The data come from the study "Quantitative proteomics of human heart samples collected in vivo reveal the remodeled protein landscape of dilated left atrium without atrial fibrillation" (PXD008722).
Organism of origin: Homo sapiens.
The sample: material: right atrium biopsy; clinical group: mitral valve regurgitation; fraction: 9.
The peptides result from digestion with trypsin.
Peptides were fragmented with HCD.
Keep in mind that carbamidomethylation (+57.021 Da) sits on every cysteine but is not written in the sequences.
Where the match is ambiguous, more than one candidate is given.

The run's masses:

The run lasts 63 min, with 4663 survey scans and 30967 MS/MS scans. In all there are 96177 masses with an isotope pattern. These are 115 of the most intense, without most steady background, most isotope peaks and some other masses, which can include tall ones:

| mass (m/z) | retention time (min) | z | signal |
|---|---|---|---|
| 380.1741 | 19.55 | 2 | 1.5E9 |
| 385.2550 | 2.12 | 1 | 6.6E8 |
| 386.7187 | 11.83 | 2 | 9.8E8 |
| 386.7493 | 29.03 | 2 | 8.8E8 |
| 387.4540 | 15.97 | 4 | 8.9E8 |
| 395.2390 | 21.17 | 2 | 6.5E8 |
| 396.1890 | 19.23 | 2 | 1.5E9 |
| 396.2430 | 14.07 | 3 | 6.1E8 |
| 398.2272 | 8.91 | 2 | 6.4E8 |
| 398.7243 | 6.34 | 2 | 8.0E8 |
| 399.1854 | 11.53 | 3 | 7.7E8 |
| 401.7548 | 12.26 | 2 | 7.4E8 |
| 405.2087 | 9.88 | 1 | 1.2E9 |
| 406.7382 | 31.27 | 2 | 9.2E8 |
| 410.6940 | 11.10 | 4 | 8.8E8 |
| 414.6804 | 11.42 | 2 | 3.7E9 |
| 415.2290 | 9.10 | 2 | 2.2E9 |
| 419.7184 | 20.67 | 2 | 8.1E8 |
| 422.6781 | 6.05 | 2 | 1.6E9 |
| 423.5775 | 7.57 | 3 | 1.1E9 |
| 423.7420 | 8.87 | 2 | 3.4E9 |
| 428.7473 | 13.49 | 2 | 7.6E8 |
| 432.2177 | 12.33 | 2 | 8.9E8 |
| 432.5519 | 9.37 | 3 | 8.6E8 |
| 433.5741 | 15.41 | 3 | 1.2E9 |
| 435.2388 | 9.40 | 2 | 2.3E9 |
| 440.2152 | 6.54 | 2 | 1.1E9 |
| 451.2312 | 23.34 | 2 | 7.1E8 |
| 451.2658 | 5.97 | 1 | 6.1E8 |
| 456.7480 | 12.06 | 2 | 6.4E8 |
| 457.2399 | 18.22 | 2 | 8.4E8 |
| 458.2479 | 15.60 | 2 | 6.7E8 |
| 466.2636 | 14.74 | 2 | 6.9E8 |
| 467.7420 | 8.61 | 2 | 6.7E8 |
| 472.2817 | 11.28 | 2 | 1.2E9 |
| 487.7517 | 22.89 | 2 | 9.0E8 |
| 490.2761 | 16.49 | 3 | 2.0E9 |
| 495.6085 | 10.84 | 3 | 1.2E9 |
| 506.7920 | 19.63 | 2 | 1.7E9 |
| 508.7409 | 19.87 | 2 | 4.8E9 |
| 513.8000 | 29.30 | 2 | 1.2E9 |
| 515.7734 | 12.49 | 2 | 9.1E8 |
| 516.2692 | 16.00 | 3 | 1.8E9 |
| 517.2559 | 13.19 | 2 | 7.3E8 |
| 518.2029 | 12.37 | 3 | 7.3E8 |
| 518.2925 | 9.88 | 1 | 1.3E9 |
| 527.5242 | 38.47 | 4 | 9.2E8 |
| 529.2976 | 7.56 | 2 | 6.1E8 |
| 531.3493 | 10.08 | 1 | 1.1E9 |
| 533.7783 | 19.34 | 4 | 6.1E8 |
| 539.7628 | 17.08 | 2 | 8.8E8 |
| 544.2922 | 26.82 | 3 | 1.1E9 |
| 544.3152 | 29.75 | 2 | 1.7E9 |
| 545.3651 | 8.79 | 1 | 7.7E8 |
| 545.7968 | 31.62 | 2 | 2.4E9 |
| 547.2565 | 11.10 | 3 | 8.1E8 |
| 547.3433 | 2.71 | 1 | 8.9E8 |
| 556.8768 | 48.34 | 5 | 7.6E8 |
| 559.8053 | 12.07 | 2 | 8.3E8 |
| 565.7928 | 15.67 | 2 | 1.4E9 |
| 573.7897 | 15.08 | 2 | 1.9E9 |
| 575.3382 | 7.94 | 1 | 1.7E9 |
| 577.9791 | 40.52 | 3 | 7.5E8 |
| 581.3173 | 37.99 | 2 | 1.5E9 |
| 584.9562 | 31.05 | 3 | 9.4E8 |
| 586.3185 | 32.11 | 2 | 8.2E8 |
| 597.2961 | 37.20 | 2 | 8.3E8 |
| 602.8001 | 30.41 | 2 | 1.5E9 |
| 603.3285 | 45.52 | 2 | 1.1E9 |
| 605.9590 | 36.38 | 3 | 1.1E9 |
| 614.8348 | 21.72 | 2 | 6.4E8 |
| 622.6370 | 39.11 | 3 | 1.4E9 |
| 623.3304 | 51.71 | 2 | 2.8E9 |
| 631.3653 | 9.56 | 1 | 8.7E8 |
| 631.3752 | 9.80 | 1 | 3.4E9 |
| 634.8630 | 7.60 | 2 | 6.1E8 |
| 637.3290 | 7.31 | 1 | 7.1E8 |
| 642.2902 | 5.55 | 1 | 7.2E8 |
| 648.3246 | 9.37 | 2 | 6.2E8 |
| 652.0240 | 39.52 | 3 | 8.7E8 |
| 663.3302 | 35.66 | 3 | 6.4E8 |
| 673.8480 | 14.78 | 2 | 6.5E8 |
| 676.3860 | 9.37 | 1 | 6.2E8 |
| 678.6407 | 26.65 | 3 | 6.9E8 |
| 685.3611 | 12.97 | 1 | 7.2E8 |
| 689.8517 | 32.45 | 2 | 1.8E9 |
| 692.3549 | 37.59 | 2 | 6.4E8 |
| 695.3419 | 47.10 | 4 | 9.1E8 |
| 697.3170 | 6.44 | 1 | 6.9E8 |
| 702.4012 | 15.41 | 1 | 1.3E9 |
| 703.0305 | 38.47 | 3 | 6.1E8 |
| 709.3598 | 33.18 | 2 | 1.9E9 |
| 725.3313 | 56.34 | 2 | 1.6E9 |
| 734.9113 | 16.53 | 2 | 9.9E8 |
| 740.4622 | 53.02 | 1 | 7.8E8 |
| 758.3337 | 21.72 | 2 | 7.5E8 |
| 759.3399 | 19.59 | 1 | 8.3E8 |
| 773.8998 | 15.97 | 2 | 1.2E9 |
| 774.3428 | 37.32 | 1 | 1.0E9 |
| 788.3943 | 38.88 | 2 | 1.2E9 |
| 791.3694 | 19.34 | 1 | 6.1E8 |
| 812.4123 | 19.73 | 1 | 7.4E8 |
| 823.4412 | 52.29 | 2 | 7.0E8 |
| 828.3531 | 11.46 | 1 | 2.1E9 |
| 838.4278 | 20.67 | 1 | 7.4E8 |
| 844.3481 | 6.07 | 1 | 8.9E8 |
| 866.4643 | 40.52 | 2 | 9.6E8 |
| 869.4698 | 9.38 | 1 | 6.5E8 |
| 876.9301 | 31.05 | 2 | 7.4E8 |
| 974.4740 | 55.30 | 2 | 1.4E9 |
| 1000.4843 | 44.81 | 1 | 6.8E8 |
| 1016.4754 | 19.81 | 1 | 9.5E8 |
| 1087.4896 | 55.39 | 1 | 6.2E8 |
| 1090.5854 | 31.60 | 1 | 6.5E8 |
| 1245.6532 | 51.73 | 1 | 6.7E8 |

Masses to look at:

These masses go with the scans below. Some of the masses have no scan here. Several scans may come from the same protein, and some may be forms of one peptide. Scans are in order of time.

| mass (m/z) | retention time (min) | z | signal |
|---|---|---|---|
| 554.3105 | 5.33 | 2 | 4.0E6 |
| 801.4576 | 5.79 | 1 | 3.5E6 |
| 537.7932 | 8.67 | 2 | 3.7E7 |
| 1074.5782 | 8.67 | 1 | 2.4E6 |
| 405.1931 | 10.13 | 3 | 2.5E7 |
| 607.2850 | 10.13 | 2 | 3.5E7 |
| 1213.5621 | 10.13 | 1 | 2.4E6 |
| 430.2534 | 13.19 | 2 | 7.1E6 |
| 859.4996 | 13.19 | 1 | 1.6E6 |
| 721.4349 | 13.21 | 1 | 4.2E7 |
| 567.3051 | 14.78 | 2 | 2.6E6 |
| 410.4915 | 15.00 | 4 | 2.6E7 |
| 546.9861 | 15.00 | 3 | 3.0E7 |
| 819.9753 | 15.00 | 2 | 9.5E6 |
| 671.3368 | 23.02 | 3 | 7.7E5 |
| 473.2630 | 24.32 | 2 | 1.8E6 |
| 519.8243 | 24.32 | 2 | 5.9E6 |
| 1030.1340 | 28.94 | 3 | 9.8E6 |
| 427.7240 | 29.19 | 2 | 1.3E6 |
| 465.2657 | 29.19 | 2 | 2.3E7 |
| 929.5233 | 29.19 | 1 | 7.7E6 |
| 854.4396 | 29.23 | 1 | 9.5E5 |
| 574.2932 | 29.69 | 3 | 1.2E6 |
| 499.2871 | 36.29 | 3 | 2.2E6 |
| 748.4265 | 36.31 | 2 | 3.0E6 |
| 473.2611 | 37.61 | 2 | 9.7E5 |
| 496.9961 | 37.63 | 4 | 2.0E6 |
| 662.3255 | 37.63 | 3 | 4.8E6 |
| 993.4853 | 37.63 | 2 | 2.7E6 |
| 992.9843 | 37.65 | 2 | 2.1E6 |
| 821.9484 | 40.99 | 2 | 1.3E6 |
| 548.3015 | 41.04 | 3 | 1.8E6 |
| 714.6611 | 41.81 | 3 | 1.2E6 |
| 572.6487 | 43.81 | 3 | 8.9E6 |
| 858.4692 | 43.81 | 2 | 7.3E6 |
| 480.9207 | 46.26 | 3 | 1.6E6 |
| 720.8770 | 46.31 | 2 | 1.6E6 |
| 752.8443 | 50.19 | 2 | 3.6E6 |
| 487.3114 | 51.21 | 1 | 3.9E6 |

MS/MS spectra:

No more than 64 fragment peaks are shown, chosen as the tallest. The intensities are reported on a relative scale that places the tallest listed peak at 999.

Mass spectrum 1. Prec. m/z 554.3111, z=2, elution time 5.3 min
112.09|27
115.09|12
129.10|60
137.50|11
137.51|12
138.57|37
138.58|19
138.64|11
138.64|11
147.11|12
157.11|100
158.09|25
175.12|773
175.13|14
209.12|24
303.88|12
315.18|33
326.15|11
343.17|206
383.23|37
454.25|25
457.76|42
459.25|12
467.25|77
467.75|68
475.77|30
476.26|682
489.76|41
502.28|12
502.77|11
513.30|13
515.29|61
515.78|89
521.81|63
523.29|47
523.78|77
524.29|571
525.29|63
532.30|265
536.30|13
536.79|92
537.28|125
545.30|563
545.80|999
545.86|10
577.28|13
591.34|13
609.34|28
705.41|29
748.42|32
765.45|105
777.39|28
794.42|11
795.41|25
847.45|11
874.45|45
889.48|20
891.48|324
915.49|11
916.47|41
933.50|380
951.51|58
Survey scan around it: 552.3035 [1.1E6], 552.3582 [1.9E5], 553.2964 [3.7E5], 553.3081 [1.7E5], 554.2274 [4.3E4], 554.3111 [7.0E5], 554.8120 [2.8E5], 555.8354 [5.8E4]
Fragment assignments: 112.09 immonium R-NH3, 157.11 y1-H2O, 158.09 y1-NH3, 175.12 y1, 315.18 a3, 326.15 b3-NH3, 343.17 b3, 383.23 y6++, 467.25 b8++, 467.75 y8-NH3++, 476.26 y8++, 545.30 precursor-H2O++, 545.80 precursor-NH3++, 577.28 b5, 591.34 internal-PHVTR, 748.42 y6-NH3, 765.45 y6, 777.39 b7, 915.49 b8-H2O, 916.47 b8-NH3, 933.50 b8, 951.51 y8
Putative peptide: RGEPHVTRR - 90%
Source protein: Serine/threonine-protein phosphatase 2A catalytic subunit alpha isoform (PPP2CA, P67775) (or a close relative)

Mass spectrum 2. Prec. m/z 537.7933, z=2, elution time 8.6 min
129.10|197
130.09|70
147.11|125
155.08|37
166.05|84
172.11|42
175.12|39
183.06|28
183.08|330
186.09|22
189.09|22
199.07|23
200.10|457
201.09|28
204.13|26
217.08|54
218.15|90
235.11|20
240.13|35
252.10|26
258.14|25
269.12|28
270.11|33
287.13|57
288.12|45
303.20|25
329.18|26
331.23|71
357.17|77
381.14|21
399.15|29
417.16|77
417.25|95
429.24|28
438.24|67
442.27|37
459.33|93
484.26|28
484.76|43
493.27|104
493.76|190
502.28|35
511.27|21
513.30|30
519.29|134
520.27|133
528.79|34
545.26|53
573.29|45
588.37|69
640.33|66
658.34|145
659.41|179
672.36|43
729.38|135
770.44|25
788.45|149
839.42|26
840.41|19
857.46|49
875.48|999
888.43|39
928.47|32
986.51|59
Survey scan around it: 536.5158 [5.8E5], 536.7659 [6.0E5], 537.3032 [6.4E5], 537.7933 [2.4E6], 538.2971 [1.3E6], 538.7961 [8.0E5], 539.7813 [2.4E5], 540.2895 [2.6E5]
Fragment assignments: 129.10 y1-H2O, 130.09 y1-NH3, 147.11 y1, 172.11 a2, 183.08 b2-NH3, 189.09 internal-SE-CO, 199.07 internal-SE-H2O, 200.10 b2, 201.09 internal-EA, 217.08 internal-SE, 218.15 y2, 240.13 internal-EK-H2O, 258.14 internal-EK, 269.12 b3-H2O, 270.11 b3-NH3, 287.13 b3, 288.12 internal-SEA, 329.18 internal-AEK, 331.23 y3, 399.15 b4-NH3, 417.16 internal-SEAE, 429.24 y8-H2O++, 438.24 y8++, 442.27 internal-AEKL, 459.33 y4, 493.27 y9-H2O++, 493.76 y9-NH3++, 502.28 y9++, 528.79 precursor-H2O++, 588.37 y5, 659.41 y6, 770.44 y7-H2O, 788.45 y7, 839.42 b8-H2O, 840.41 b8-NH3, 875.48 y8, 928.47 b9, 986.51 y9-NH3
Putative peptide: AQSEAEKLAK - 99%
Source protein: Moesin (MSN, P26038)

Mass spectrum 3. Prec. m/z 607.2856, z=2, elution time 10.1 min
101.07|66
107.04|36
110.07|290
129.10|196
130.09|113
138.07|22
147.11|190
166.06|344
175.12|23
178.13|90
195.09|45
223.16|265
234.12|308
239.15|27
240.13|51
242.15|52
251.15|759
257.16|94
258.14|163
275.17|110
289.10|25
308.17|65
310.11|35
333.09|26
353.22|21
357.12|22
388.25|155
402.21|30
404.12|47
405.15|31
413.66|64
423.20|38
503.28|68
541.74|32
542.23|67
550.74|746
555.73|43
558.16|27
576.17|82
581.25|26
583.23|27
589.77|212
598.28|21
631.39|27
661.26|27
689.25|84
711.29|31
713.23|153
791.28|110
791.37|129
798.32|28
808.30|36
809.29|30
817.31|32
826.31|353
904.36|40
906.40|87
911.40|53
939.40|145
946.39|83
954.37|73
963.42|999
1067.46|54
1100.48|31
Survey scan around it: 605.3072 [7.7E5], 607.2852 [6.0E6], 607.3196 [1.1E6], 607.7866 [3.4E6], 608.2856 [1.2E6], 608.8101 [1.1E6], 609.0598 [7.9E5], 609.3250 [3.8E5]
Fragment assignments: 101.07 immonium Q, 110.07 immonium H, 129.10 y1-H2O, 130.09 y1-NH3, 147.11 y1, 195.09 internal-HG, 223.16 a2, 242.15 internal-LQ, 251.15 b2, 257.16 y2-H2O, 258.14 y2-NH3, 275.17 y2, 289.10 internal-CQ, 308.17 b3, 310.11 internal-HGD, 333.09 internal-GDC, 388.25 y3, 404.12 internal-DCQ, 405.15 b7-NH3++, 413.66 b7++, 423.20 b4, 503.28 y4, 541.74 y9-H2O++, 542.23 y9-NH3++, 550.74 y9++, 583.23 b5, 598.28 precursor-H2O++, 711.29 b6, 791.37 y6, 798.32 a7, 808.30 b7-H2O, 809.29 b7-NH3, 826.31 b7, 906.40 y7, 911.40 a8, 939.40 b8, 946.39 y8-NH3, 963.42 y8, 1067.46 b9, 1100.48 y9
Putative peptide: LHGDCQDLQK - 99%
Source protein: von Willebrand factor (VWF, P04275)

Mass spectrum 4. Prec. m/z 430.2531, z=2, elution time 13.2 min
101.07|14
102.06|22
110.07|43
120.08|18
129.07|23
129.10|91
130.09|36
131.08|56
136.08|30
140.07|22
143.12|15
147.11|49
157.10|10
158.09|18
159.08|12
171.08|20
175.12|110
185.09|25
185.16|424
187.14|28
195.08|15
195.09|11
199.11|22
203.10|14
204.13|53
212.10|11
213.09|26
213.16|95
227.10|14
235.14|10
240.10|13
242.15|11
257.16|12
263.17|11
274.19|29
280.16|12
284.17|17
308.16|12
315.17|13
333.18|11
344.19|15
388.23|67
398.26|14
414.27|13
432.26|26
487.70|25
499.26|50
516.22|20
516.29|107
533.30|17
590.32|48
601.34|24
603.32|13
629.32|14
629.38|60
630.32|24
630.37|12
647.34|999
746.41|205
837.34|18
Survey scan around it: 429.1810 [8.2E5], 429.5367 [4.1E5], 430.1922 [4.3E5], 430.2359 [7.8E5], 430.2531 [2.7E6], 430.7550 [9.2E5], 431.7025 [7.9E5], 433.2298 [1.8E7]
Fragment assignments: 129.10 internal-VG-CO, 131.08 internal-GT-CO, 157.10 internal-VG, 158.09 y1-NH3, 159.08 internal-GT, 175.12 y1, 185.16 a2, 213.16 b2, 257.16 y2-NH3, 274.19 y2, 315.17 internal-VGGT, 344.19 y3-NH3, 432.26 y4, 533.30 y5, 590.32 y6, 630.32 y7-NH3, 647.34 y7, 746.41 y8
Putative peptide: IVGGTASVR - 99%
Source protein: Coagulation factor XI (F11, P03951)

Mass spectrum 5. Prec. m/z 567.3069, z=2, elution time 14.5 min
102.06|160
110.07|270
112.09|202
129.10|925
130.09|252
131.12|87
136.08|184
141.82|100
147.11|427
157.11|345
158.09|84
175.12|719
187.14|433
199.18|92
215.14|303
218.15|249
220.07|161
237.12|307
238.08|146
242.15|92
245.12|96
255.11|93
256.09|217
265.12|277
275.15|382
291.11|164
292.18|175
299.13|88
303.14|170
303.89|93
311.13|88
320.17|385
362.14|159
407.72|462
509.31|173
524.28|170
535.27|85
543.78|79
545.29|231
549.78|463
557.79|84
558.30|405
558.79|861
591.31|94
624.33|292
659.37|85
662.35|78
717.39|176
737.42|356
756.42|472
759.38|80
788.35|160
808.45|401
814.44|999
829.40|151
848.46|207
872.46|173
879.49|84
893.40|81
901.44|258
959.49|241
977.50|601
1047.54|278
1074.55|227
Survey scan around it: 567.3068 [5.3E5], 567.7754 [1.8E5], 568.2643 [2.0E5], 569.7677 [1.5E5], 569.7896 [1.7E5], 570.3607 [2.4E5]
Fragment assignments: 112.09 immonium R-NH3, 136.08 immonium Y, 157.11 y1-H2O, 158.09 y1-NH3, 175.12 y1, 245.12 y2-NH3, 292.18 a2, 303.14 b2-NH3, 320.17 b2, 407.72 y8++, 558.30 precursor-H2O++, 558.79 precursor-NH3++, 717.39 y7, 759.38 b7, 814.44 y8, 872.46 b8, 959.49 b9, 977.50 y9
Putative peptide: RYPPGTSLSR - 99%
Source protein: von Willebrand factor (VWF, P04275)

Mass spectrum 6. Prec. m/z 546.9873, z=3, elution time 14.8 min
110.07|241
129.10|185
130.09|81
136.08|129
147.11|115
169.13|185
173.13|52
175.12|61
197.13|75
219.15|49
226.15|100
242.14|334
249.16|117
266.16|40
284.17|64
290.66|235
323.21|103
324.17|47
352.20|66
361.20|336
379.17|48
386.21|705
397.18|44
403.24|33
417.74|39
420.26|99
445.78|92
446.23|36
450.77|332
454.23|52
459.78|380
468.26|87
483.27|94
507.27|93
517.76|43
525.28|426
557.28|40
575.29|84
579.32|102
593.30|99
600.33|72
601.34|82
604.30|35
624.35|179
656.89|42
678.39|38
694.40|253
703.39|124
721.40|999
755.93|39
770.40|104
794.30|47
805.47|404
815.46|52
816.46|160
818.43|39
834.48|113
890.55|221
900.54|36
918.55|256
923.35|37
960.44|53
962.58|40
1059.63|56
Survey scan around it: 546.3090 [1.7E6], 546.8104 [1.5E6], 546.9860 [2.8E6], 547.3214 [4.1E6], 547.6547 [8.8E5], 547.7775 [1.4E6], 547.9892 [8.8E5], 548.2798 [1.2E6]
Fragment assignments: 110.07 immonium H, 129.10 y1-H2O, 130.09 y1-NH3, 147.11 y1, 169.13 internal-PV-CO, 197.13 internal-PV, 226.15 internal-PK, 242.14 b4++, 266.16 y2-H2O, 284.17 y2, 290.66 b5++, 323.21 internal-PPK, 352.20 y7-H2O++, 361.20 y7++, 379.17 internal-GPSH, 386.21 b3, 403.24 b7++, 417.74 y8++, 420.26 internal-PPPK, 450.77 b8-H2O++, 459.78 b8++, 468.26 y4, 483.27 b4, 507.27 y5-H2O, 525.28 y5, 575.29 internal-PVGPSH, 624.35 y6, 678.39 b13++, 703.39 y7-H2O, 721.40 y7, 805.47 b7, 816.46 y8-H2O, 834.48 y8, 890.55 a8, 900.54 b8-H2O, 918.55 b8, 962.58 y9, 1059.63 y10
Putative peptide: RTQPPPKLPVGPSHK - 99%
Source protein: NADH dehydrogenase [ubiquinone] 1 alpha subcomplex subunit 7 (NDUFA7, O95182)

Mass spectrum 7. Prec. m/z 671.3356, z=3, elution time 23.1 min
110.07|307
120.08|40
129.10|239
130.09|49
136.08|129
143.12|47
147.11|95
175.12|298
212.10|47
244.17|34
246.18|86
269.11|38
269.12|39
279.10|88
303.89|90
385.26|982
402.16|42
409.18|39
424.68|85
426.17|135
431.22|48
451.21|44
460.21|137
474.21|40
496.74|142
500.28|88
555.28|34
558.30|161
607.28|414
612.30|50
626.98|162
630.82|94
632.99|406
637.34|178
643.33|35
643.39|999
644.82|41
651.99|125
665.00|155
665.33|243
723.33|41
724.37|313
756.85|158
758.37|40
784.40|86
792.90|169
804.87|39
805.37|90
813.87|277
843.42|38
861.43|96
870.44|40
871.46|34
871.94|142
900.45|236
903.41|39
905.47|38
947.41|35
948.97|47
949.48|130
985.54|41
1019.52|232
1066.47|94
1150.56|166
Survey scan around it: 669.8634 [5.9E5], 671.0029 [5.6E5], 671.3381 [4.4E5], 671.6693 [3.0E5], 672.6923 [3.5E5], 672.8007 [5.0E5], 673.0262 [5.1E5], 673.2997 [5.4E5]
Fragment assignments: 110.07 immonium H, 175.12 y1, 212.10 b3, 269.11 internal-MH, 269.12 b4, 385.26 y3, 409.18 b6-H2O, 431.22 y7++, 496.74 y8++, 500.28 y4, 632.99 y17+++, 637.34 y5, 651.99 y18+++, 665.00 precursor-H2O+++, 665.33 precursor-NH3+++, 724.37 y6, 784.40 y13-NH3++, 792.90 y13++, 804.87 b16-H2O++, 805.37 b16-NH3++, 813.87 b16++, 843.42 y14++, 861.43 y7, 871.94 y15++, 900.45 y16++, 948.97 y17++, 949.48 y17++ isotope, 1019.52 b11, 1150.56 b12
Putative peptide: GGPGGTPRPIEMHSHDPLR at M+1 - 99%
Source protein: Conserved oligomeric Golgi complex subunit 6 (COG6, Q9Y2V7)

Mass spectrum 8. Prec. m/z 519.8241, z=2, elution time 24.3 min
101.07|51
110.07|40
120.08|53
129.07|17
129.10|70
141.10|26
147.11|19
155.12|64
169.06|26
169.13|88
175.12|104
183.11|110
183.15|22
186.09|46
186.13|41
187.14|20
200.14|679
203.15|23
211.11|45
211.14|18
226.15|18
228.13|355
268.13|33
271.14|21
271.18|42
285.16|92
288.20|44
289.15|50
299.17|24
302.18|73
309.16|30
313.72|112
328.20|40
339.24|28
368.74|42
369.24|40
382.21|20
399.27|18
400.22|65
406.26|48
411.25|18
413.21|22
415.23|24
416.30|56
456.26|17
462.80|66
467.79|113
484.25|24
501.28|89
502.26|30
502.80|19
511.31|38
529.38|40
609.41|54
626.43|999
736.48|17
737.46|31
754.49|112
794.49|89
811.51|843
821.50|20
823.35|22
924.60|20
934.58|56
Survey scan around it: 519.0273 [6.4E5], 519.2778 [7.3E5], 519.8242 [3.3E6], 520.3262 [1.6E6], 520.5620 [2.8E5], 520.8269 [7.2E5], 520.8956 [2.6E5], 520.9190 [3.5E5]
Fragment assignments: 101.07 immonium Q, 175.12 y1, 183.15 internal-PI-CO, 186.09 internal-GQ, 200.14 a2, 211.11 b2-NH3, 211.14 internal-PI, 228.13 b2, 268.13 b3-NH3, 285.16 b3, 288.20 y2, 299.17 internal-LGQ, 313.72 y5++, 339.24 internal-PIK, 369.24 y6-NH3++, 399.27 y3-NH3, 406.26 y7++, 413.21 b4, 416.30 y3, 462.80 y8++, 511.31 precursor-NH3++, 529.38 y4, 609.41 y5-NH3, 626.43 y5, 737.46 y6-NH3, 754.49 y6, 794.49 y7-NH3, 811.51 y7, 924.60 y8
Putative peptide: NLGQPIKIR - 99%
Source protein: Heat shock 70 kDa protein 4 (HSPA4, P34932)

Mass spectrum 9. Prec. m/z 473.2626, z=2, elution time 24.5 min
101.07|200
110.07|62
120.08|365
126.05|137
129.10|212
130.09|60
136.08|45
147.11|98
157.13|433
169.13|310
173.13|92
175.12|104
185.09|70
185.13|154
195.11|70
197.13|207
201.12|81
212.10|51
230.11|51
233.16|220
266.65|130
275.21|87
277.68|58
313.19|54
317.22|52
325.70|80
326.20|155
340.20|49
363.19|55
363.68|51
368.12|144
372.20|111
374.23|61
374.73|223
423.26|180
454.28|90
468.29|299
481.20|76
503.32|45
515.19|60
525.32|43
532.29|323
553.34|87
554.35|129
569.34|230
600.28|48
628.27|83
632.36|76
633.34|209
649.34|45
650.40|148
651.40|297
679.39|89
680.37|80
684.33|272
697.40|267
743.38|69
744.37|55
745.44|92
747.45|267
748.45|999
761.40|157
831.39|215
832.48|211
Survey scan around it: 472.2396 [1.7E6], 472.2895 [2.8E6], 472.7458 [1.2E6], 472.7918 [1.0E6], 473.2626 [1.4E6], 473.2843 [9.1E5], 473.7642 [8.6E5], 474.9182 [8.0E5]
Fragment assignments: 101.07 immonium Q, 157.13 a2, 175.12 y1, 185.13 b2, 266.65 y4++, 313.19 b3, 372.20 y6-H2O++, 468.29 y4-CH4SO, 532.29 y4, 569.34 y5-CH4SO, 633.34 y5, 697.40 y6-CH4SO, 743.38 y6-H2O, 744.37 y6-NH3, 761.40 y6
Putative peptide: ALQTPLM[+15.9949]R - 98%
Source protein: Malonyl-CoA decarboxylase, mitochondrial (MLYCD, O95822)
Likely also present: ISLELDKK/2 at m/z 473.28, with 147.11 y1, 201.12 b2, 275.21 y2, 503.32 y4, 632.36 y5, 745.44 y6, 832.48 y7

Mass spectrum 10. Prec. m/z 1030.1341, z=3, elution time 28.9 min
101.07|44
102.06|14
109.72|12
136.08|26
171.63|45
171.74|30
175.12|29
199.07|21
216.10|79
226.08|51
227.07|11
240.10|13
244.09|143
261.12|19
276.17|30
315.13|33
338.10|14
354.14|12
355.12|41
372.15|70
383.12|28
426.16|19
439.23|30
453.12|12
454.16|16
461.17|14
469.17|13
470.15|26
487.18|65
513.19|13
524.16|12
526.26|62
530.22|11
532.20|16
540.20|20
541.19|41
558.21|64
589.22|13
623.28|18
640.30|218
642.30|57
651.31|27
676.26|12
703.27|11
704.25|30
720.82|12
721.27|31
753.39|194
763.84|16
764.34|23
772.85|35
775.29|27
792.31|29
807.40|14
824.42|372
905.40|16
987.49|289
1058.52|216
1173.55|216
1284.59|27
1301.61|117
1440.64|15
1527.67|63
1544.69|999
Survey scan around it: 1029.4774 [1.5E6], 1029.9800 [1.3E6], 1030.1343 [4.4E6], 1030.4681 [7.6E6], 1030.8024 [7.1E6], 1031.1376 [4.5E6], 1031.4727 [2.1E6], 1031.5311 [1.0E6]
Fragment assignments: none made
Putative peptide: no reliable match

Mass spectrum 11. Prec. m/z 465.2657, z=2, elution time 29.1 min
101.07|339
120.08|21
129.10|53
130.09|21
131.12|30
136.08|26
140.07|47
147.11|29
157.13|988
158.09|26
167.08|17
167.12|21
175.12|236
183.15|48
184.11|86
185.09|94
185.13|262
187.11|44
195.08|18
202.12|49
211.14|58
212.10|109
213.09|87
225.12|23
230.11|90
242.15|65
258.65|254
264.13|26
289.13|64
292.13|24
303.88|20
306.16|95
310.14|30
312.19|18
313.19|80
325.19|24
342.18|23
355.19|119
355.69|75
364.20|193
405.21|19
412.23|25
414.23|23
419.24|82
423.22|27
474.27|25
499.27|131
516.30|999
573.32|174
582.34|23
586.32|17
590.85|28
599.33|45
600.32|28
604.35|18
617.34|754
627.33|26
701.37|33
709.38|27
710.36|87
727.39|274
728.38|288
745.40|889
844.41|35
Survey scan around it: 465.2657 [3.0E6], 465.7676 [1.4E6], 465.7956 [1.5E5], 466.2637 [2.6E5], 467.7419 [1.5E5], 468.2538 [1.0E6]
Against scan 9, this peptide measures about 15.99 Da lighter. Shared peaks include scan 9's b2, b3 and y1. Moved by the same mass, divided by the ion's charge: scan 9's y4 to 516.30, y4++ to 258.65, y5 to 617.34, y6 to 745.40.
Fragment assignments: 101.07 immonium Q, 157.13 a2, 158.09 y1-NH3, 167.12 b2-H2O, 175.12 y1, 183.15 internal-PL-CO, 185.13 b2, 202.12 internal-QT-CO, 211.14 internal-PL, 212.10 internal-QT-H2O, 230.11 internal-QT, 242.15 internal-LQ, 258.65 y4++, 289.13 y2-NH3, 306.16 y2, 312.19 internal-TPL, 313.19 b3, 342.18 internal-PLM, 364.20 y6-H2O++, 414.23 b4, 419.24 y3, 499.27 y4-NH3, 516.30 y4, 599.33 y5-H2O, 600.32 y5-NH3, 617.34 y5, 727.39 y6-H2O, 728.38 y6-NH3, 745.40 y6
Putative peptide: ALQTPLMR - 99%
Source protein: Malonyl-CoA decarboxylase, mitochondrial (MLYCD, O95822)

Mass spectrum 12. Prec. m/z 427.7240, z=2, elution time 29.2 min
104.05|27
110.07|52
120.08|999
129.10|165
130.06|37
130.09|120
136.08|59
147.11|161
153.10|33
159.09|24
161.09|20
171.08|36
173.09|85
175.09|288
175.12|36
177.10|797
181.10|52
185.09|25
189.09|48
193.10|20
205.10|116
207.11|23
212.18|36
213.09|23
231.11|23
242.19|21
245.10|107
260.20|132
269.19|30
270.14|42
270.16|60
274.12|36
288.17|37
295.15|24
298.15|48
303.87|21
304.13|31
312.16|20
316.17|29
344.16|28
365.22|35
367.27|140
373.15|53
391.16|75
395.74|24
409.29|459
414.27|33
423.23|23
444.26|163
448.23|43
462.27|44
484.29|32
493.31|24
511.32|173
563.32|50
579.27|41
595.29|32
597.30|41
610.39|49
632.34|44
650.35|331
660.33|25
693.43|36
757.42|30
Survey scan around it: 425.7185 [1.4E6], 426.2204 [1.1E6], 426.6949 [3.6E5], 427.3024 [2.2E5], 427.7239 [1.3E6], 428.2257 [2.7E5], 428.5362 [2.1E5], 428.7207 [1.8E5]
Fragment assignments: 120.08 immonium F, 129.10 y1-H2O, 130.09 y1-NH3, 147.11 y1, 159.09 immonium W, 161.09 internal-ST-CO, 171.08 internal-ST-H2O, 177.10 a2, 189.09 internal-ST, 205.10 b2, 242.19 y2-H2O, 260.20 y2, 274.12 b3-H2O, 288.17 internal-W[+15.9949]L-CO, 304.13 internal-TW[+15.9949], 316.17 internal-W[+15.9949]L, 373.15 internal-STW[+15.9949]-H2O, 391.16 internal-STW[+15.9949], 444.26 y3-H2O, 462.27 y3, 563.32 y4, 632.34 y5-H2O, 650.35 y5
Putative peptide: GFSTW[+15.9949]LK - 90%
Source protein: Moesin (MSN, P26038)

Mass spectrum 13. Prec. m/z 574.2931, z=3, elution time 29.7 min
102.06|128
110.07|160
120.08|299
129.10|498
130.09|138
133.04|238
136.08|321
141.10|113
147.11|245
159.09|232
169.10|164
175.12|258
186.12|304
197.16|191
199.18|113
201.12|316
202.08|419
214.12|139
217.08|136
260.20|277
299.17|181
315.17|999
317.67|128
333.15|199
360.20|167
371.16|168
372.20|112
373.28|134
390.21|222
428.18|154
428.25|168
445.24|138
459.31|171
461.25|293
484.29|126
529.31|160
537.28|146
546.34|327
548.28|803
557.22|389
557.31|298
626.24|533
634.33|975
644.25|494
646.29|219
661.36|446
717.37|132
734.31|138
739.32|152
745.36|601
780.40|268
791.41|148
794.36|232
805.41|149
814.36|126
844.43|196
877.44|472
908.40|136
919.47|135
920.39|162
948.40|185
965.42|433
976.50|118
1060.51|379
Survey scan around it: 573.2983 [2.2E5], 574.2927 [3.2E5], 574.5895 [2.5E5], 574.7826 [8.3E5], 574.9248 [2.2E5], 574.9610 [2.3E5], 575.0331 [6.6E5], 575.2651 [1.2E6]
Fragment assignments: 102.06 immonium E, 133.04 immonium C(cam), 175.12 y1, 360.20 y3, 461.25 y4, 548.28 y5, 646.29 b5, 661.36 y6, 717.37 a6, 745.36 b6, 844.43 b7, 877.44 y8, 976.50 y9, 1060.51 b9
Putative peptide: LRCDTVVSEISTGQR - 99%
Source protein: Probable arginine--tRNA ligase, mitochondrial (RARS2, Q5T160)

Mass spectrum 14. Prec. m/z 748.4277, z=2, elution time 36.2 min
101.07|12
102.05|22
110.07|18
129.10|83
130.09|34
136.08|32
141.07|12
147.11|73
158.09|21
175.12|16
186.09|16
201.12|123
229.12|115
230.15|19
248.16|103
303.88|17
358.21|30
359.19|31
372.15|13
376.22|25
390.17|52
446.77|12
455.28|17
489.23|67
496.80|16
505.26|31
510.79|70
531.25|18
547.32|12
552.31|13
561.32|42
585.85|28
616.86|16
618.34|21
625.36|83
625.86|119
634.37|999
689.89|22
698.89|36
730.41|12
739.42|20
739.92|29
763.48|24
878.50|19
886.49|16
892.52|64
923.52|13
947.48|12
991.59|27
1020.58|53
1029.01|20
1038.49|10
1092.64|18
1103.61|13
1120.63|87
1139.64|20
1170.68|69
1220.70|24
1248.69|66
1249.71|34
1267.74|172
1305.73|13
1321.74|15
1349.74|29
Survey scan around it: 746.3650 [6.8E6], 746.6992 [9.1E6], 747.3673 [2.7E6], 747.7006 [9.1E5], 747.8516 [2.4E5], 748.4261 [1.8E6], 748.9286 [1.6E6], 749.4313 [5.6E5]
Fragment assignments: 101.07 immonium Q, 102.05 immonium E, 129.10 y1-H2O, 130.09 y1-NH3, 147.11 y1, 201.12 a2, 229.12 b2, 230.15 y2-H2O, 248.16 y2, 358.21 y3-H2O, 359.19 y3-NH3, 376.22 y3, 505.26 y4, 552.31 b10-NH3++, 585.85 y10++, 618.34 y5, 625.36 y11-H2O++, 625.86 y11-NH3++, 634.37 y11++, 689.89 y12-H2O++, 698.89 y12++, 739.42 precursor-H2O++, 739.92 precursor-NH3++, 878.50 b8, 991.59 b9, 1092.64 a10, 1103.61 b10-NH3, 1120.63 b10, 1170.68 y10, 1220.70 a11, 1248.69 b11, 1267.74 y11, 1321.74 a12, 1349.74 b12
Putative peptide: VEPPLRSVLEQTK - 99%
Source protein: Heat shock 70 kDa protein 4 (HSPA4, P34932)

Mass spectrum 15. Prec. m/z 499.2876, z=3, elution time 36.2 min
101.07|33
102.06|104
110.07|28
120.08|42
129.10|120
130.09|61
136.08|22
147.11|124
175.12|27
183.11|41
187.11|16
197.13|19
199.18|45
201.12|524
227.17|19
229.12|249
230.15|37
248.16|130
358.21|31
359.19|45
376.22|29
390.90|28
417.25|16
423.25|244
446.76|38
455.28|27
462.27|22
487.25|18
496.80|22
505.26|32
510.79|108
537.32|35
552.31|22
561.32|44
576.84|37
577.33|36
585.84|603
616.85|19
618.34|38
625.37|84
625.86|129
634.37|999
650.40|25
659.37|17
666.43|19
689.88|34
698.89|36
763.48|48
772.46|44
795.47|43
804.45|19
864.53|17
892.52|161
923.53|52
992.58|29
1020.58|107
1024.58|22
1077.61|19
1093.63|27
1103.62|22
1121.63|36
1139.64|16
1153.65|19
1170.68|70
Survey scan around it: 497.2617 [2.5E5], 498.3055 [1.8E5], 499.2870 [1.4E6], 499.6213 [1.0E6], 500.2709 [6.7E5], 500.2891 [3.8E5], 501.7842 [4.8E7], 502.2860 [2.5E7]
Same neutral mass as scan 14, at another charge and at about the same time. Recurring here: scan 14's y2, y3, y4, y5, y10, y10++, y11++ and y12++.
Fragment assignments: 101.07 immonium Q, 102.06 immonium E, 129.10 y1-H2O, 130.09 y1-NH3, 147.11 y1, 187.11 internal-SV, 201.12 a2, 229.12 b2, 230.15 y2-H2O, 248.16 y2, 358.21 y3-H2O, 359.19 y3-NH3, 376.22 y3, 390.90 y10+++, 423.25 y11+++, 487.25 y4-H2O, 505.26 y4, 537.32 y9++, 576.84 y10-H2O++, 577.33 y10-NH3++, 585.84 y10++, 618.34 y5, 625.37 y11-H2O++, 625.86 y11-NH3++, 634.37 y11++, 650.40 internal-PPLRSV, 666.43 internal-PLRSVL, 689.88 y12-H2O++, 698.89 y12++, 804.45 y7, 1153.65 y10-NH3, 1170.68 y10
Putative peptide: VEPPLRSVLEQTK - 99%
Source protein: Heat shock 70 kDa protein 4 (HSPA4, P34932)

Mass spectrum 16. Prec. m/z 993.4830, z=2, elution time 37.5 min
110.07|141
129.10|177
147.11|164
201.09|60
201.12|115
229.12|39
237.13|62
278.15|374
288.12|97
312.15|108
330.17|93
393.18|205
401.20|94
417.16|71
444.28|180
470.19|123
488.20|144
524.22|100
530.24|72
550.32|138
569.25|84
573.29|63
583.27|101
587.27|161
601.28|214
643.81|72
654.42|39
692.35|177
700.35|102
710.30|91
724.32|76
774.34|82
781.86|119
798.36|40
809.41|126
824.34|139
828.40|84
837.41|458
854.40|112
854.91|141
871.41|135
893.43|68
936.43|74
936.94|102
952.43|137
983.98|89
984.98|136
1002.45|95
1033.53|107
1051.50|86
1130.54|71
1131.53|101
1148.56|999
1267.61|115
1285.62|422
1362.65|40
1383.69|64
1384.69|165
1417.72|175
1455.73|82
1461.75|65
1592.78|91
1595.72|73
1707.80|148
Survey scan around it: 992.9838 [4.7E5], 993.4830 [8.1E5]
Fragment assignments: 110.07 immonium H, 129.10 y1-H2O, 147.11 y1, 201.09 internal-EA, 201.12 b2, 237.13 internal-VH, 278.15 y2, 288.12 internal-SEA, 312.15 b3-H2O, 330.17 b3, 393.18 y3, 401.20 b4, 417.16 internal-SEAE, 524.22 y4, 530.24 b5, 573.29 a6, 583.27 b6-H2O, 601.28 b6, 700.35 b7, 710.30 y5, 809.41 a8, 824.34 y6, 828.40 y14++, 837.41 b8, 854.40 b15++, 854.91 b15++ isotope, 936.43 y16++, 936.94 y16++ isotope, 952.43 y7, 983.98 precursor-H2O++, 1033.53 b10, 1051.50 y8, 1130.54 y9-H2O, 1131.53 y9-NH3, 1148.56 y9, 1267.61 y10-H2O, 1285.62 y10, 1384.69 y11, 1455.73 y12, 1461.75 b13, 1592.78 b14, 1707.80 b15
Putative peptide: ISEAEAVHPVKNWMDMK at M+1 - 99%
Source protein: Malonyl-CoA decarboxylase, mitochondrial (MLYCD, O95822)

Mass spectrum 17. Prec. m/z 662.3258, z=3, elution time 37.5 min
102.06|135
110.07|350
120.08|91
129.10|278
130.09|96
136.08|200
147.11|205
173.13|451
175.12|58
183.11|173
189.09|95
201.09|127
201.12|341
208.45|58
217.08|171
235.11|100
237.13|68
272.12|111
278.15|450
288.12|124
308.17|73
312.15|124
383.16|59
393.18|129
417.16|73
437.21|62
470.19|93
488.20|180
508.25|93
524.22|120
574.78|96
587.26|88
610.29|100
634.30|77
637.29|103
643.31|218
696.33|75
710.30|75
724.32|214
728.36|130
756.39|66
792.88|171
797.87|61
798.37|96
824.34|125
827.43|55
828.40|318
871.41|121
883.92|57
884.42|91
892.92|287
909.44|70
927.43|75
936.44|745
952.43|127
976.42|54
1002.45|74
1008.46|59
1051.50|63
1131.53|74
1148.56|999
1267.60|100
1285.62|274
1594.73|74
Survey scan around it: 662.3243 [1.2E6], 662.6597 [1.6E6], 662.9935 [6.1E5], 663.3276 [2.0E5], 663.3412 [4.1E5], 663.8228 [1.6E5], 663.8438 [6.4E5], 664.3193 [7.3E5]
Fragment assignments: 102.06 immonium E, 110.07 immonium H, 129.10 y1-H2O, 130.09 y1-NH3, 147.11 y1, 173.13 a2, 183.11 b2-H2O, 189.09 internal-SE-CO, 201.09 internal-EA, 201.12 b2, 217.08 internal-SE, 237.13 internal-VH, 272.12 internal-AEA, 278.15 y2, 288.12 internal-SEA, 308.17 internal-AVH, 312.15 b3-H2O, 393.18 y3, 417.16 internal-SEAE, 437.21 internal-EAVH, 524.22 y4, 574.78 y9++, 634.30 y10-H2O++, 643.31 y10++, 710.30 y5, 728.36 y12++, 756.39 internal-PVKNWM, 792.88 y13++, 824.34 y6, 828.40 y14++, 883.92 y15-H2O++, 884.42 y15-NH3++, 892.92 y15++, 927.43 y16-H2O++, 936.44 y16++, 952.43 y7, 1051.50 y8, 1131.53 y9-NH3, 1148.56 y9, 1267.60 y10-H2O, 1285.62 y10
Putative peptide: ISEAEAVHPVKNWMDMK - 99%
Source protein: Malonyl-CoA decarboxylase, mitochondrial (MLYCD, O95822)

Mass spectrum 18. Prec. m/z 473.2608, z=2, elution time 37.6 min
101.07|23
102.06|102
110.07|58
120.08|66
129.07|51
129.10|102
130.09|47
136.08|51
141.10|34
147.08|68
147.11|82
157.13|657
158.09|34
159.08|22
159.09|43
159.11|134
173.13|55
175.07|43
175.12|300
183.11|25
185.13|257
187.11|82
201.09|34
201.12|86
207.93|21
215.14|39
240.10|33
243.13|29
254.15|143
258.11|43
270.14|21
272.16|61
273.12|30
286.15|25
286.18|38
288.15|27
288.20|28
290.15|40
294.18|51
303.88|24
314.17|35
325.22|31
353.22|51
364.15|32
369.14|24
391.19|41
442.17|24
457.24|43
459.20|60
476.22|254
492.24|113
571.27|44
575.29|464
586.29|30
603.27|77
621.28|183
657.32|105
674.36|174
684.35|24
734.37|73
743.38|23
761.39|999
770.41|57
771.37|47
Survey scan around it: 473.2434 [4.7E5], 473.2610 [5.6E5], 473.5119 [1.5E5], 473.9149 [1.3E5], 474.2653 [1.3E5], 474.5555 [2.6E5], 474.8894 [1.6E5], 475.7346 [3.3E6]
Fragment assignments: 157.13 a2, 158.09 y1-NH3, 159.09 immonium W, 159.11 internal-SV-CO, 173.13 internal-LS-CO, 175.12 y1, 183.11 internal-LS-H2O, 185.13 b2, 187.11 internal-SV, 201.12 internal-LS, 254.15 b3-H2O, 272.16 b3, 273.12 y2-NH3, 286.15 internal-VW, 286.18 internal-SVV, 288.15 y4++, 290.15 y2, 353.22 b4-H2O, 459.20 y3-NH3, 476.22 y3, 575.29 y4, 674.36 y5, 743.38 y6-H2O, 761.39 y6
Putative peptide: ALSVVWDR - 99%
Source protein: von Willebrand factor (VWF, P04275)

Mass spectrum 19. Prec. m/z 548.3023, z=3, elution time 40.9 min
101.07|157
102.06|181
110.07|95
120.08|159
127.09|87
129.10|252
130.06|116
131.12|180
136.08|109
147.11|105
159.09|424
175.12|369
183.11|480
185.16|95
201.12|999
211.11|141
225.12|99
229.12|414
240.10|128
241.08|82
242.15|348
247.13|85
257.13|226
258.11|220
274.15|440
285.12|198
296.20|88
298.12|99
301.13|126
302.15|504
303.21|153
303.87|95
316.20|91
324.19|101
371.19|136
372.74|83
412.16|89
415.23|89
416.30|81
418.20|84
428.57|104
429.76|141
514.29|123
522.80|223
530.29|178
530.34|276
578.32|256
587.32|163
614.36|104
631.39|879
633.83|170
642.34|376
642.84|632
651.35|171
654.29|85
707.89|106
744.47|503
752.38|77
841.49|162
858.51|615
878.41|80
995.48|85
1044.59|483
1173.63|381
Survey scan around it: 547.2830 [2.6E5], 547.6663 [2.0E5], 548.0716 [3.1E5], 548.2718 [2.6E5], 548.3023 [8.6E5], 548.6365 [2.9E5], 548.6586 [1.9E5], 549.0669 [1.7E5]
Fragment assignments: 101.07 immonium Q, 102.06 a1, 159.09 immonium W, 175.12 y1, 201.12 a2, 211.11 b2-H2O, 229.12 b2, 240.10 internal-QE-H2O, 242.15 internal-IQ, 258.11 internal-QE, 301.13 internal-WN, 303.21 y2, 316.20 y5++, 324.19 b3-H2O, 371.19 internal-IQE, 372.74 y6++, 416.30 y3, 429.76 y7++, 514.29 y8-NH3++, 522.80 y8++, 530.34 y4, 578.32 y9-H2O++, 587.32 y9++, 614.36 y5-NH3, 631.39 y5, 642.34 y10-H2O++, 642.84 y10-NH3++, 651.35 y10++, 707.89 y11++, 744.47 y6, 841.49 y7-NH3, 858.51 y7, 995.48 b8-NH3, 1044.59 y8, 1173.63 y9
Putative peptide: EVIQEWNLTNIKR - 99%
Source protein: Talin-1 (TLN1, Q9Y490)

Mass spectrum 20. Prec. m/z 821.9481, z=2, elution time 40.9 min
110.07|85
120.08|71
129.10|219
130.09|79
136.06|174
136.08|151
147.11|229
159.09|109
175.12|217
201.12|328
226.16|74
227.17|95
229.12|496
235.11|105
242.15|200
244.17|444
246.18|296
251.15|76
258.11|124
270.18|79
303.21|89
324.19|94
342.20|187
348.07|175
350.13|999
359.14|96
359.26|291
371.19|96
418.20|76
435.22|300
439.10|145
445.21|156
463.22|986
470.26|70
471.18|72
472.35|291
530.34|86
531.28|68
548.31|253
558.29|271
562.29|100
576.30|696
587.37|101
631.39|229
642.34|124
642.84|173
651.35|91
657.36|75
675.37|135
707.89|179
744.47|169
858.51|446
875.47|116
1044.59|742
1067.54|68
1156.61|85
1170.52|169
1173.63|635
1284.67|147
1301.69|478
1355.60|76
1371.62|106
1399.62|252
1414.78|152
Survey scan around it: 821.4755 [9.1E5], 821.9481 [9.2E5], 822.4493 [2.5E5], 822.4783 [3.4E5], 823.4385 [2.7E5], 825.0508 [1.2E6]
The same neutral mass as scan 19, in a different charge state and at about the same time. Recurring here: scan 19's y4, y5, y6, y7, y8, y9, y10++ and y11++.
Fragment assignments: 159.09 immonium W, 175.12 y1, 201.12 a2, 229.12 b2, 303.21 y2, 324.19 b3-H2O, 342.20 b3, 371.19 internal-IQE, 470.26 b4, 530.34 y4, 631.39 y5, 642.34 y10-H2O++, 642.84 y10-NH3++, 651.35 y10++, 707.89 y11++, 744.47 y6, 858.51 y7, 1044.59 y8, 1156.61 y9-NH3, 1173.63 y9, 1284.67 y10-NH3, 1301.69 y10, 1414.78 y11
Putative peptide: EVIQEWNLTNIKR - 99%
Source protein: Talin-1 (TLN1, Q9Y490)

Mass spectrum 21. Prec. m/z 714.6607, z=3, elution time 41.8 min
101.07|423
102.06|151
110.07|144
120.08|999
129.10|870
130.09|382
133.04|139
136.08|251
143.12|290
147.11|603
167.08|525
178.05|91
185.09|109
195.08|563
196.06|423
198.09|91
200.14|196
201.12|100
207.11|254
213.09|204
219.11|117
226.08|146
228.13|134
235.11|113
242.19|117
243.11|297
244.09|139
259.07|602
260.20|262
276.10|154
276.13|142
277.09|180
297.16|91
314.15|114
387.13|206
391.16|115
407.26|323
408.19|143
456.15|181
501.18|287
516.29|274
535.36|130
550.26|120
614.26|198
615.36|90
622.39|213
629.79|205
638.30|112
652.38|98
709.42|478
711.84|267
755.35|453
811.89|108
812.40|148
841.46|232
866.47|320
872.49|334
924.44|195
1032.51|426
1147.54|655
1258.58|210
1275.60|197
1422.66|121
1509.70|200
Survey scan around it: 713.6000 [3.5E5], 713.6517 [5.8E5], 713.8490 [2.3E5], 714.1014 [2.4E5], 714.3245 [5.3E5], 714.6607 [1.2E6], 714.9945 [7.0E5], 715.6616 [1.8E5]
Fragment assignments: 101.07 immonium Q, 102.06 a1, 120.08 immonium F, 129.10 y1-H2O, 130.09 y1-NH3, 133.04 immonium C(cam), 136.08 immonium Y, 147.11 y1, 200.14 internal-NL-CO, 201.12 internal-LS, 207.11 internal-SF-CO, 213.09 b2-CH4SO, 228.13 internal-NL, 235.11 internal-SF, 242.19 y2-H2O, 243.11 internal-QN, 244.09 internal-QD, 259.07 b2-H2O, 260.20 y2, 276.10 internal-M[+15.9949]Q, 276.13 internal-FQ, 277.09 b2, 387.13 b3-H2O, 391.16 internal-FQD, 407.26 y3, 501.18 b4-H2O, 535.36 y4, 614.26 b5-H2O, 622.39 y5, 629.79 y10-NH3++, 638.30 y10++, 709.42 y6, 711.84 y11++, 755.35 y12++, 811.89 y13++, 812.40 y13++ isotope, 872.49 y7, 924.44 y15-NH3++, 1032.51 y8, 1147.54 y9, 1258.58 y10-NH3, 1275.60 y10, 1422.66 y11, 1509.70 y12
Putative peptide: EM[+15.9949]QNLSFQDCYSSKFLK at M+1 - 99%
Source protein: Enoyl-CoA hydratase, mitochondrial (ECHS1, P30084)

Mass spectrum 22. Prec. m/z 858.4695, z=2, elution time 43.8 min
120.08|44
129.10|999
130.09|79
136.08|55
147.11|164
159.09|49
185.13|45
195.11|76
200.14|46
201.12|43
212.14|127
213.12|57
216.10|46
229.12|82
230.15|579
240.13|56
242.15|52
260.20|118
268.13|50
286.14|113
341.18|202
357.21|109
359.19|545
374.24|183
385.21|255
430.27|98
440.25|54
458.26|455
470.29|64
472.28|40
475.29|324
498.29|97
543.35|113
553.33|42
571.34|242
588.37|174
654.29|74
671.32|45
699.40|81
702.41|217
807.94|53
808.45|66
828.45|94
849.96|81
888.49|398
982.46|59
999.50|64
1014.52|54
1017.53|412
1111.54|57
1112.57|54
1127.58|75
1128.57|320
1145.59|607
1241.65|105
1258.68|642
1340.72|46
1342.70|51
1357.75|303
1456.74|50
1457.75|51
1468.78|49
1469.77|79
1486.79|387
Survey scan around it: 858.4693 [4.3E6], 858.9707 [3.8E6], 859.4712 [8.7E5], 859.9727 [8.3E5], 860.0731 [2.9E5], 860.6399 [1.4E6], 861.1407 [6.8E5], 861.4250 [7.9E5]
Fragment assignments: 129.10 y1-H2O, 130.09 y1-NH3, 147.11 y1, 159.09 immonium W, 201.12 internal-EV-CO, 212.14 b2-H2O, 213.12 b2-NH3, 216.10 internal-TN, 229.12 internal-EV, 230.15 b2, 242.15 internal-IQ, 260.20 y2, 341.18 b3-H2O, 357.21 y3-NH3, 359.19 b3, 374.24 y3, 430.27 a4, 440.25 b4-H2O, 458.26 b4, 470.29 internal-KEVI, 475.29 y4, 543.35 a5, 553.33 b5-H2O, 571.34 b5, 588.37 y5, 699.40 b6, 702.41 y6, 807.94 y13++, 808.45 y13++ isotope, 828.45 b7, 849.96 precursor-NH3++, 888.49 y7, 1014.52 b8, 1017.53 y8, 1111.54 b9-NH3, 1127.58 y9-H2O, 1128.57 b9, 1145.59 y9, 1241.65 b10, 1258.68 y10, 1340.72 y11-NH3, 1342.70 b11, 1357.75 y11, 1456.74 b12, 1457.75 b12 isotope, 1468.78 y12-H2O, 1469.77 y12-NH3, 1486.79 y12
Putative peptide: TKEVIQEWNLTNIK - 99%
Source protein: Talin-1 (TLN1, Q9Y490)

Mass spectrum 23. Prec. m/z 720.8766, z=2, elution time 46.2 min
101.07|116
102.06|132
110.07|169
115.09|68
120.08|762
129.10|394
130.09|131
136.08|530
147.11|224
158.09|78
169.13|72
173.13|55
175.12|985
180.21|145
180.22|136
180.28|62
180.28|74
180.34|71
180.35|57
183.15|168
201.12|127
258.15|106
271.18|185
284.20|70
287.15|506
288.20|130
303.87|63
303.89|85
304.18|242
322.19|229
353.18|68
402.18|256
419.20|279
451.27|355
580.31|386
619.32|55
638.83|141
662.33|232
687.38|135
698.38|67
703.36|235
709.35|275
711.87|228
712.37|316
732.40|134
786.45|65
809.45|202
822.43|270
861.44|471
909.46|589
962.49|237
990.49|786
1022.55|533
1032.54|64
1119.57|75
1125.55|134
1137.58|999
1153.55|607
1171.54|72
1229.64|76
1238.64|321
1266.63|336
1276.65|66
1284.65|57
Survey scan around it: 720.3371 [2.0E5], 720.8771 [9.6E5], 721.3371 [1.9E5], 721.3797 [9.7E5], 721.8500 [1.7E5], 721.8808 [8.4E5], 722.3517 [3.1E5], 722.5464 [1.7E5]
Fragment assignments: 102.06 immonium E, 120.08 immonium F, 136.08 immonium Y, 158.09 y1-NH3, 173.13 internal-LS-CO, 175.12 y1, 201.12 internal-LS, 271.18 y2-NH3, 287.15 b2-NH3, 288.20 y2, 304.18 b2, 402.18 b3-NH3, 419.20 b3, 451.27 y3, 580.31 y4, 619.32 b5, 638.83 y10-NH3++, 709.35 y5, 711.87 precursor-H2O++, 712.37 precursor-NH3++, 732.40 b6, 822.43 y6, 861.44 b7, 909.46 y7, 962.49 a8, 990.49 b8, 1022.55 y8, 1119.57 y9-H2O, 1125.55 a9, 1137.58 y9, 1153.55 b9, 1238.64 a10, 1266.63 b10, 1276.65 y10-NH3
Putative peptide: FRDLSIEEYIR - 99%
Source protein: Probable arginine--tRNA ligase, mitochondrial (RARS2, Q5T160)

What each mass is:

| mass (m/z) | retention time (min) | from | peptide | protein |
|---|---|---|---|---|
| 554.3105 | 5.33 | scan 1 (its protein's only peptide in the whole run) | RGEPHVTRR | PPP2CA (or a close relative) (rests on one peptide) |
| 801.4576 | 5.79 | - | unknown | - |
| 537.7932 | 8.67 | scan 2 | AQSEAEKLAK | MSN |
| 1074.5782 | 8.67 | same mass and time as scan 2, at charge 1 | AQSEAEKLAK | MSN |
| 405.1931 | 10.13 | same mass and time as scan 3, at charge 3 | LHGDCQDLQK | VWF |
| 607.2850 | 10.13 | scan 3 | LHGDCQDLQK | VWF |
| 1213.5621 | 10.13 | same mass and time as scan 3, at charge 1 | LHGDCQDLQK | VWF |
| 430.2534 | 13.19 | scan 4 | IVGGTASVR | F11 |
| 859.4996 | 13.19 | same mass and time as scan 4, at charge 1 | IVGGTASVR | F11 |
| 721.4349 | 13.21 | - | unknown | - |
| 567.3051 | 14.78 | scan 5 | RYPPGTSLSR | VWF |
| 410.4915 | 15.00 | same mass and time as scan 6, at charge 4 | RTQPPPKLPVGPSHK | NDUFA7 |
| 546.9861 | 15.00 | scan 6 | RTQPPPKLPVGPSHK | NDUFA7 |
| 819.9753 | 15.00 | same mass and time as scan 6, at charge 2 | RTQPPPKLPVGPSHK | NDUFA7 |
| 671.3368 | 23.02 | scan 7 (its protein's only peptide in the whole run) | GGPGGTPRPIEMHSHDPLR at M+1 | COG6 (rests on one peptide) |
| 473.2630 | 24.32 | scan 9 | ALQTPLM[+15.9949]R | MLYCD |
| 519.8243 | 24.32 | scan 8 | NLGQPIKIR | HSPA4 |
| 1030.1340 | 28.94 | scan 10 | unknown | - |
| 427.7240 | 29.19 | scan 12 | GFSTW[+15.9949]LK | MSN |
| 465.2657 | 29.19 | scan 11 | ALQTPLMR | MLYCD |
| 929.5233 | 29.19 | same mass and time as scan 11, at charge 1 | ALQTPLMR | MLYCD |
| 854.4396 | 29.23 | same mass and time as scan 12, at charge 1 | GFSTW[+15.9949]LK | MSN |
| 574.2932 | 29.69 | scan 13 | LRCDTVVSEISTGQR | RARS2 |
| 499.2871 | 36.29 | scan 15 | VEPPLRSVLEQTK | HSPA4 |
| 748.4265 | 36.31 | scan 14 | VEPPLRSVLEQTK | HSPA4 |
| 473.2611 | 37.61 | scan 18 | ALSVVWDR | VWF |
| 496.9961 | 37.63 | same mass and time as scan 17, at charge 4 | ISEAEAVHPVKNWMDMK | MLYCD |
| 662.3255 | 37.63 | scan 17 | ISEAEAVHPVKNWMDMK | MLYCD |
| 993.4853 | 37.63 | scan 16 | ISEAEAVHPVKNWMDMK at M+1 | MLYCD |
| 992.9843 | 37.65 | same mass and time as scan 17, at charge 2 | ISEAEAVHPVKNWMDMK | MLYCD |
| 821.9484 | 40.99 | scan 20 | EVIQEWNLTNIKR | TLN1 |
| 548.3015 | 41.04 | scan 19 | EVIQEWNLTNIKR | TLN1 |
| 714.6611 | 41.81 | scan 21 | EM[+15.9949]QNLSFQDCYSSKFLK at M+1 | ECHS1 |
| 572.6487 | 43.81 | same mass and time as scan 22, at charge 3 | TKEVIQEWNLTNIK | TLN1 |
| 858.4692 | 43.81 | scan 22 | TKEVIQEWNLTNIK | TLN1 |
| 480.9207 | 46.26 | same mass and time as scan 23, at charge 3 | FRDLSIEEYIR | RARS2 |
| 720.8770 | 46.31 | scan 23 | FRDLSIEEYIR | RARS2 |
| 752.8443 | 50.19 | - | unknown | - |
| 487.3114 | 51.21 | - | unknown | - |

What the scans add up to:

- Scans 2 and 12: 2 peptides of Moesin (MSN, P26038). These scans cover residues 54-60 and 382-391 of its 577 residues.
- Scans 3, 5 and 18: 3 peptides of von Willebrand factor (VWF, P04275). These scans cover residues 356-365, 555-564 and 969-976 of its 2813 residues.
- Scans 8, 14 and 15: 2 peptides of Heat shock 70 kDa protein 4 (HSPA4, P34932). These scans cover residues 317-329 and 680-688 of its 840 residues.
- Scans 9, 11, 16 and 17: 2 peptides of Malonyl-CoA decarboxylase, mitochondrial (MLYCD, O95822). These scans cover residues 212-228 and 393-400 of its 493 residues.
- Scans 13 and 23: 2 peptides of Probable arginine--tRNA ligase, mitochondrial (RARS2, Q5T160). These scans cover residues 72-86 and 244-254 of its 578 residues.
- Scans 19, 20 and 22: 2 peptides of Talin-1 (TLN1, Q9Y490). These scans cover residues 344-358 of its 2541 residues.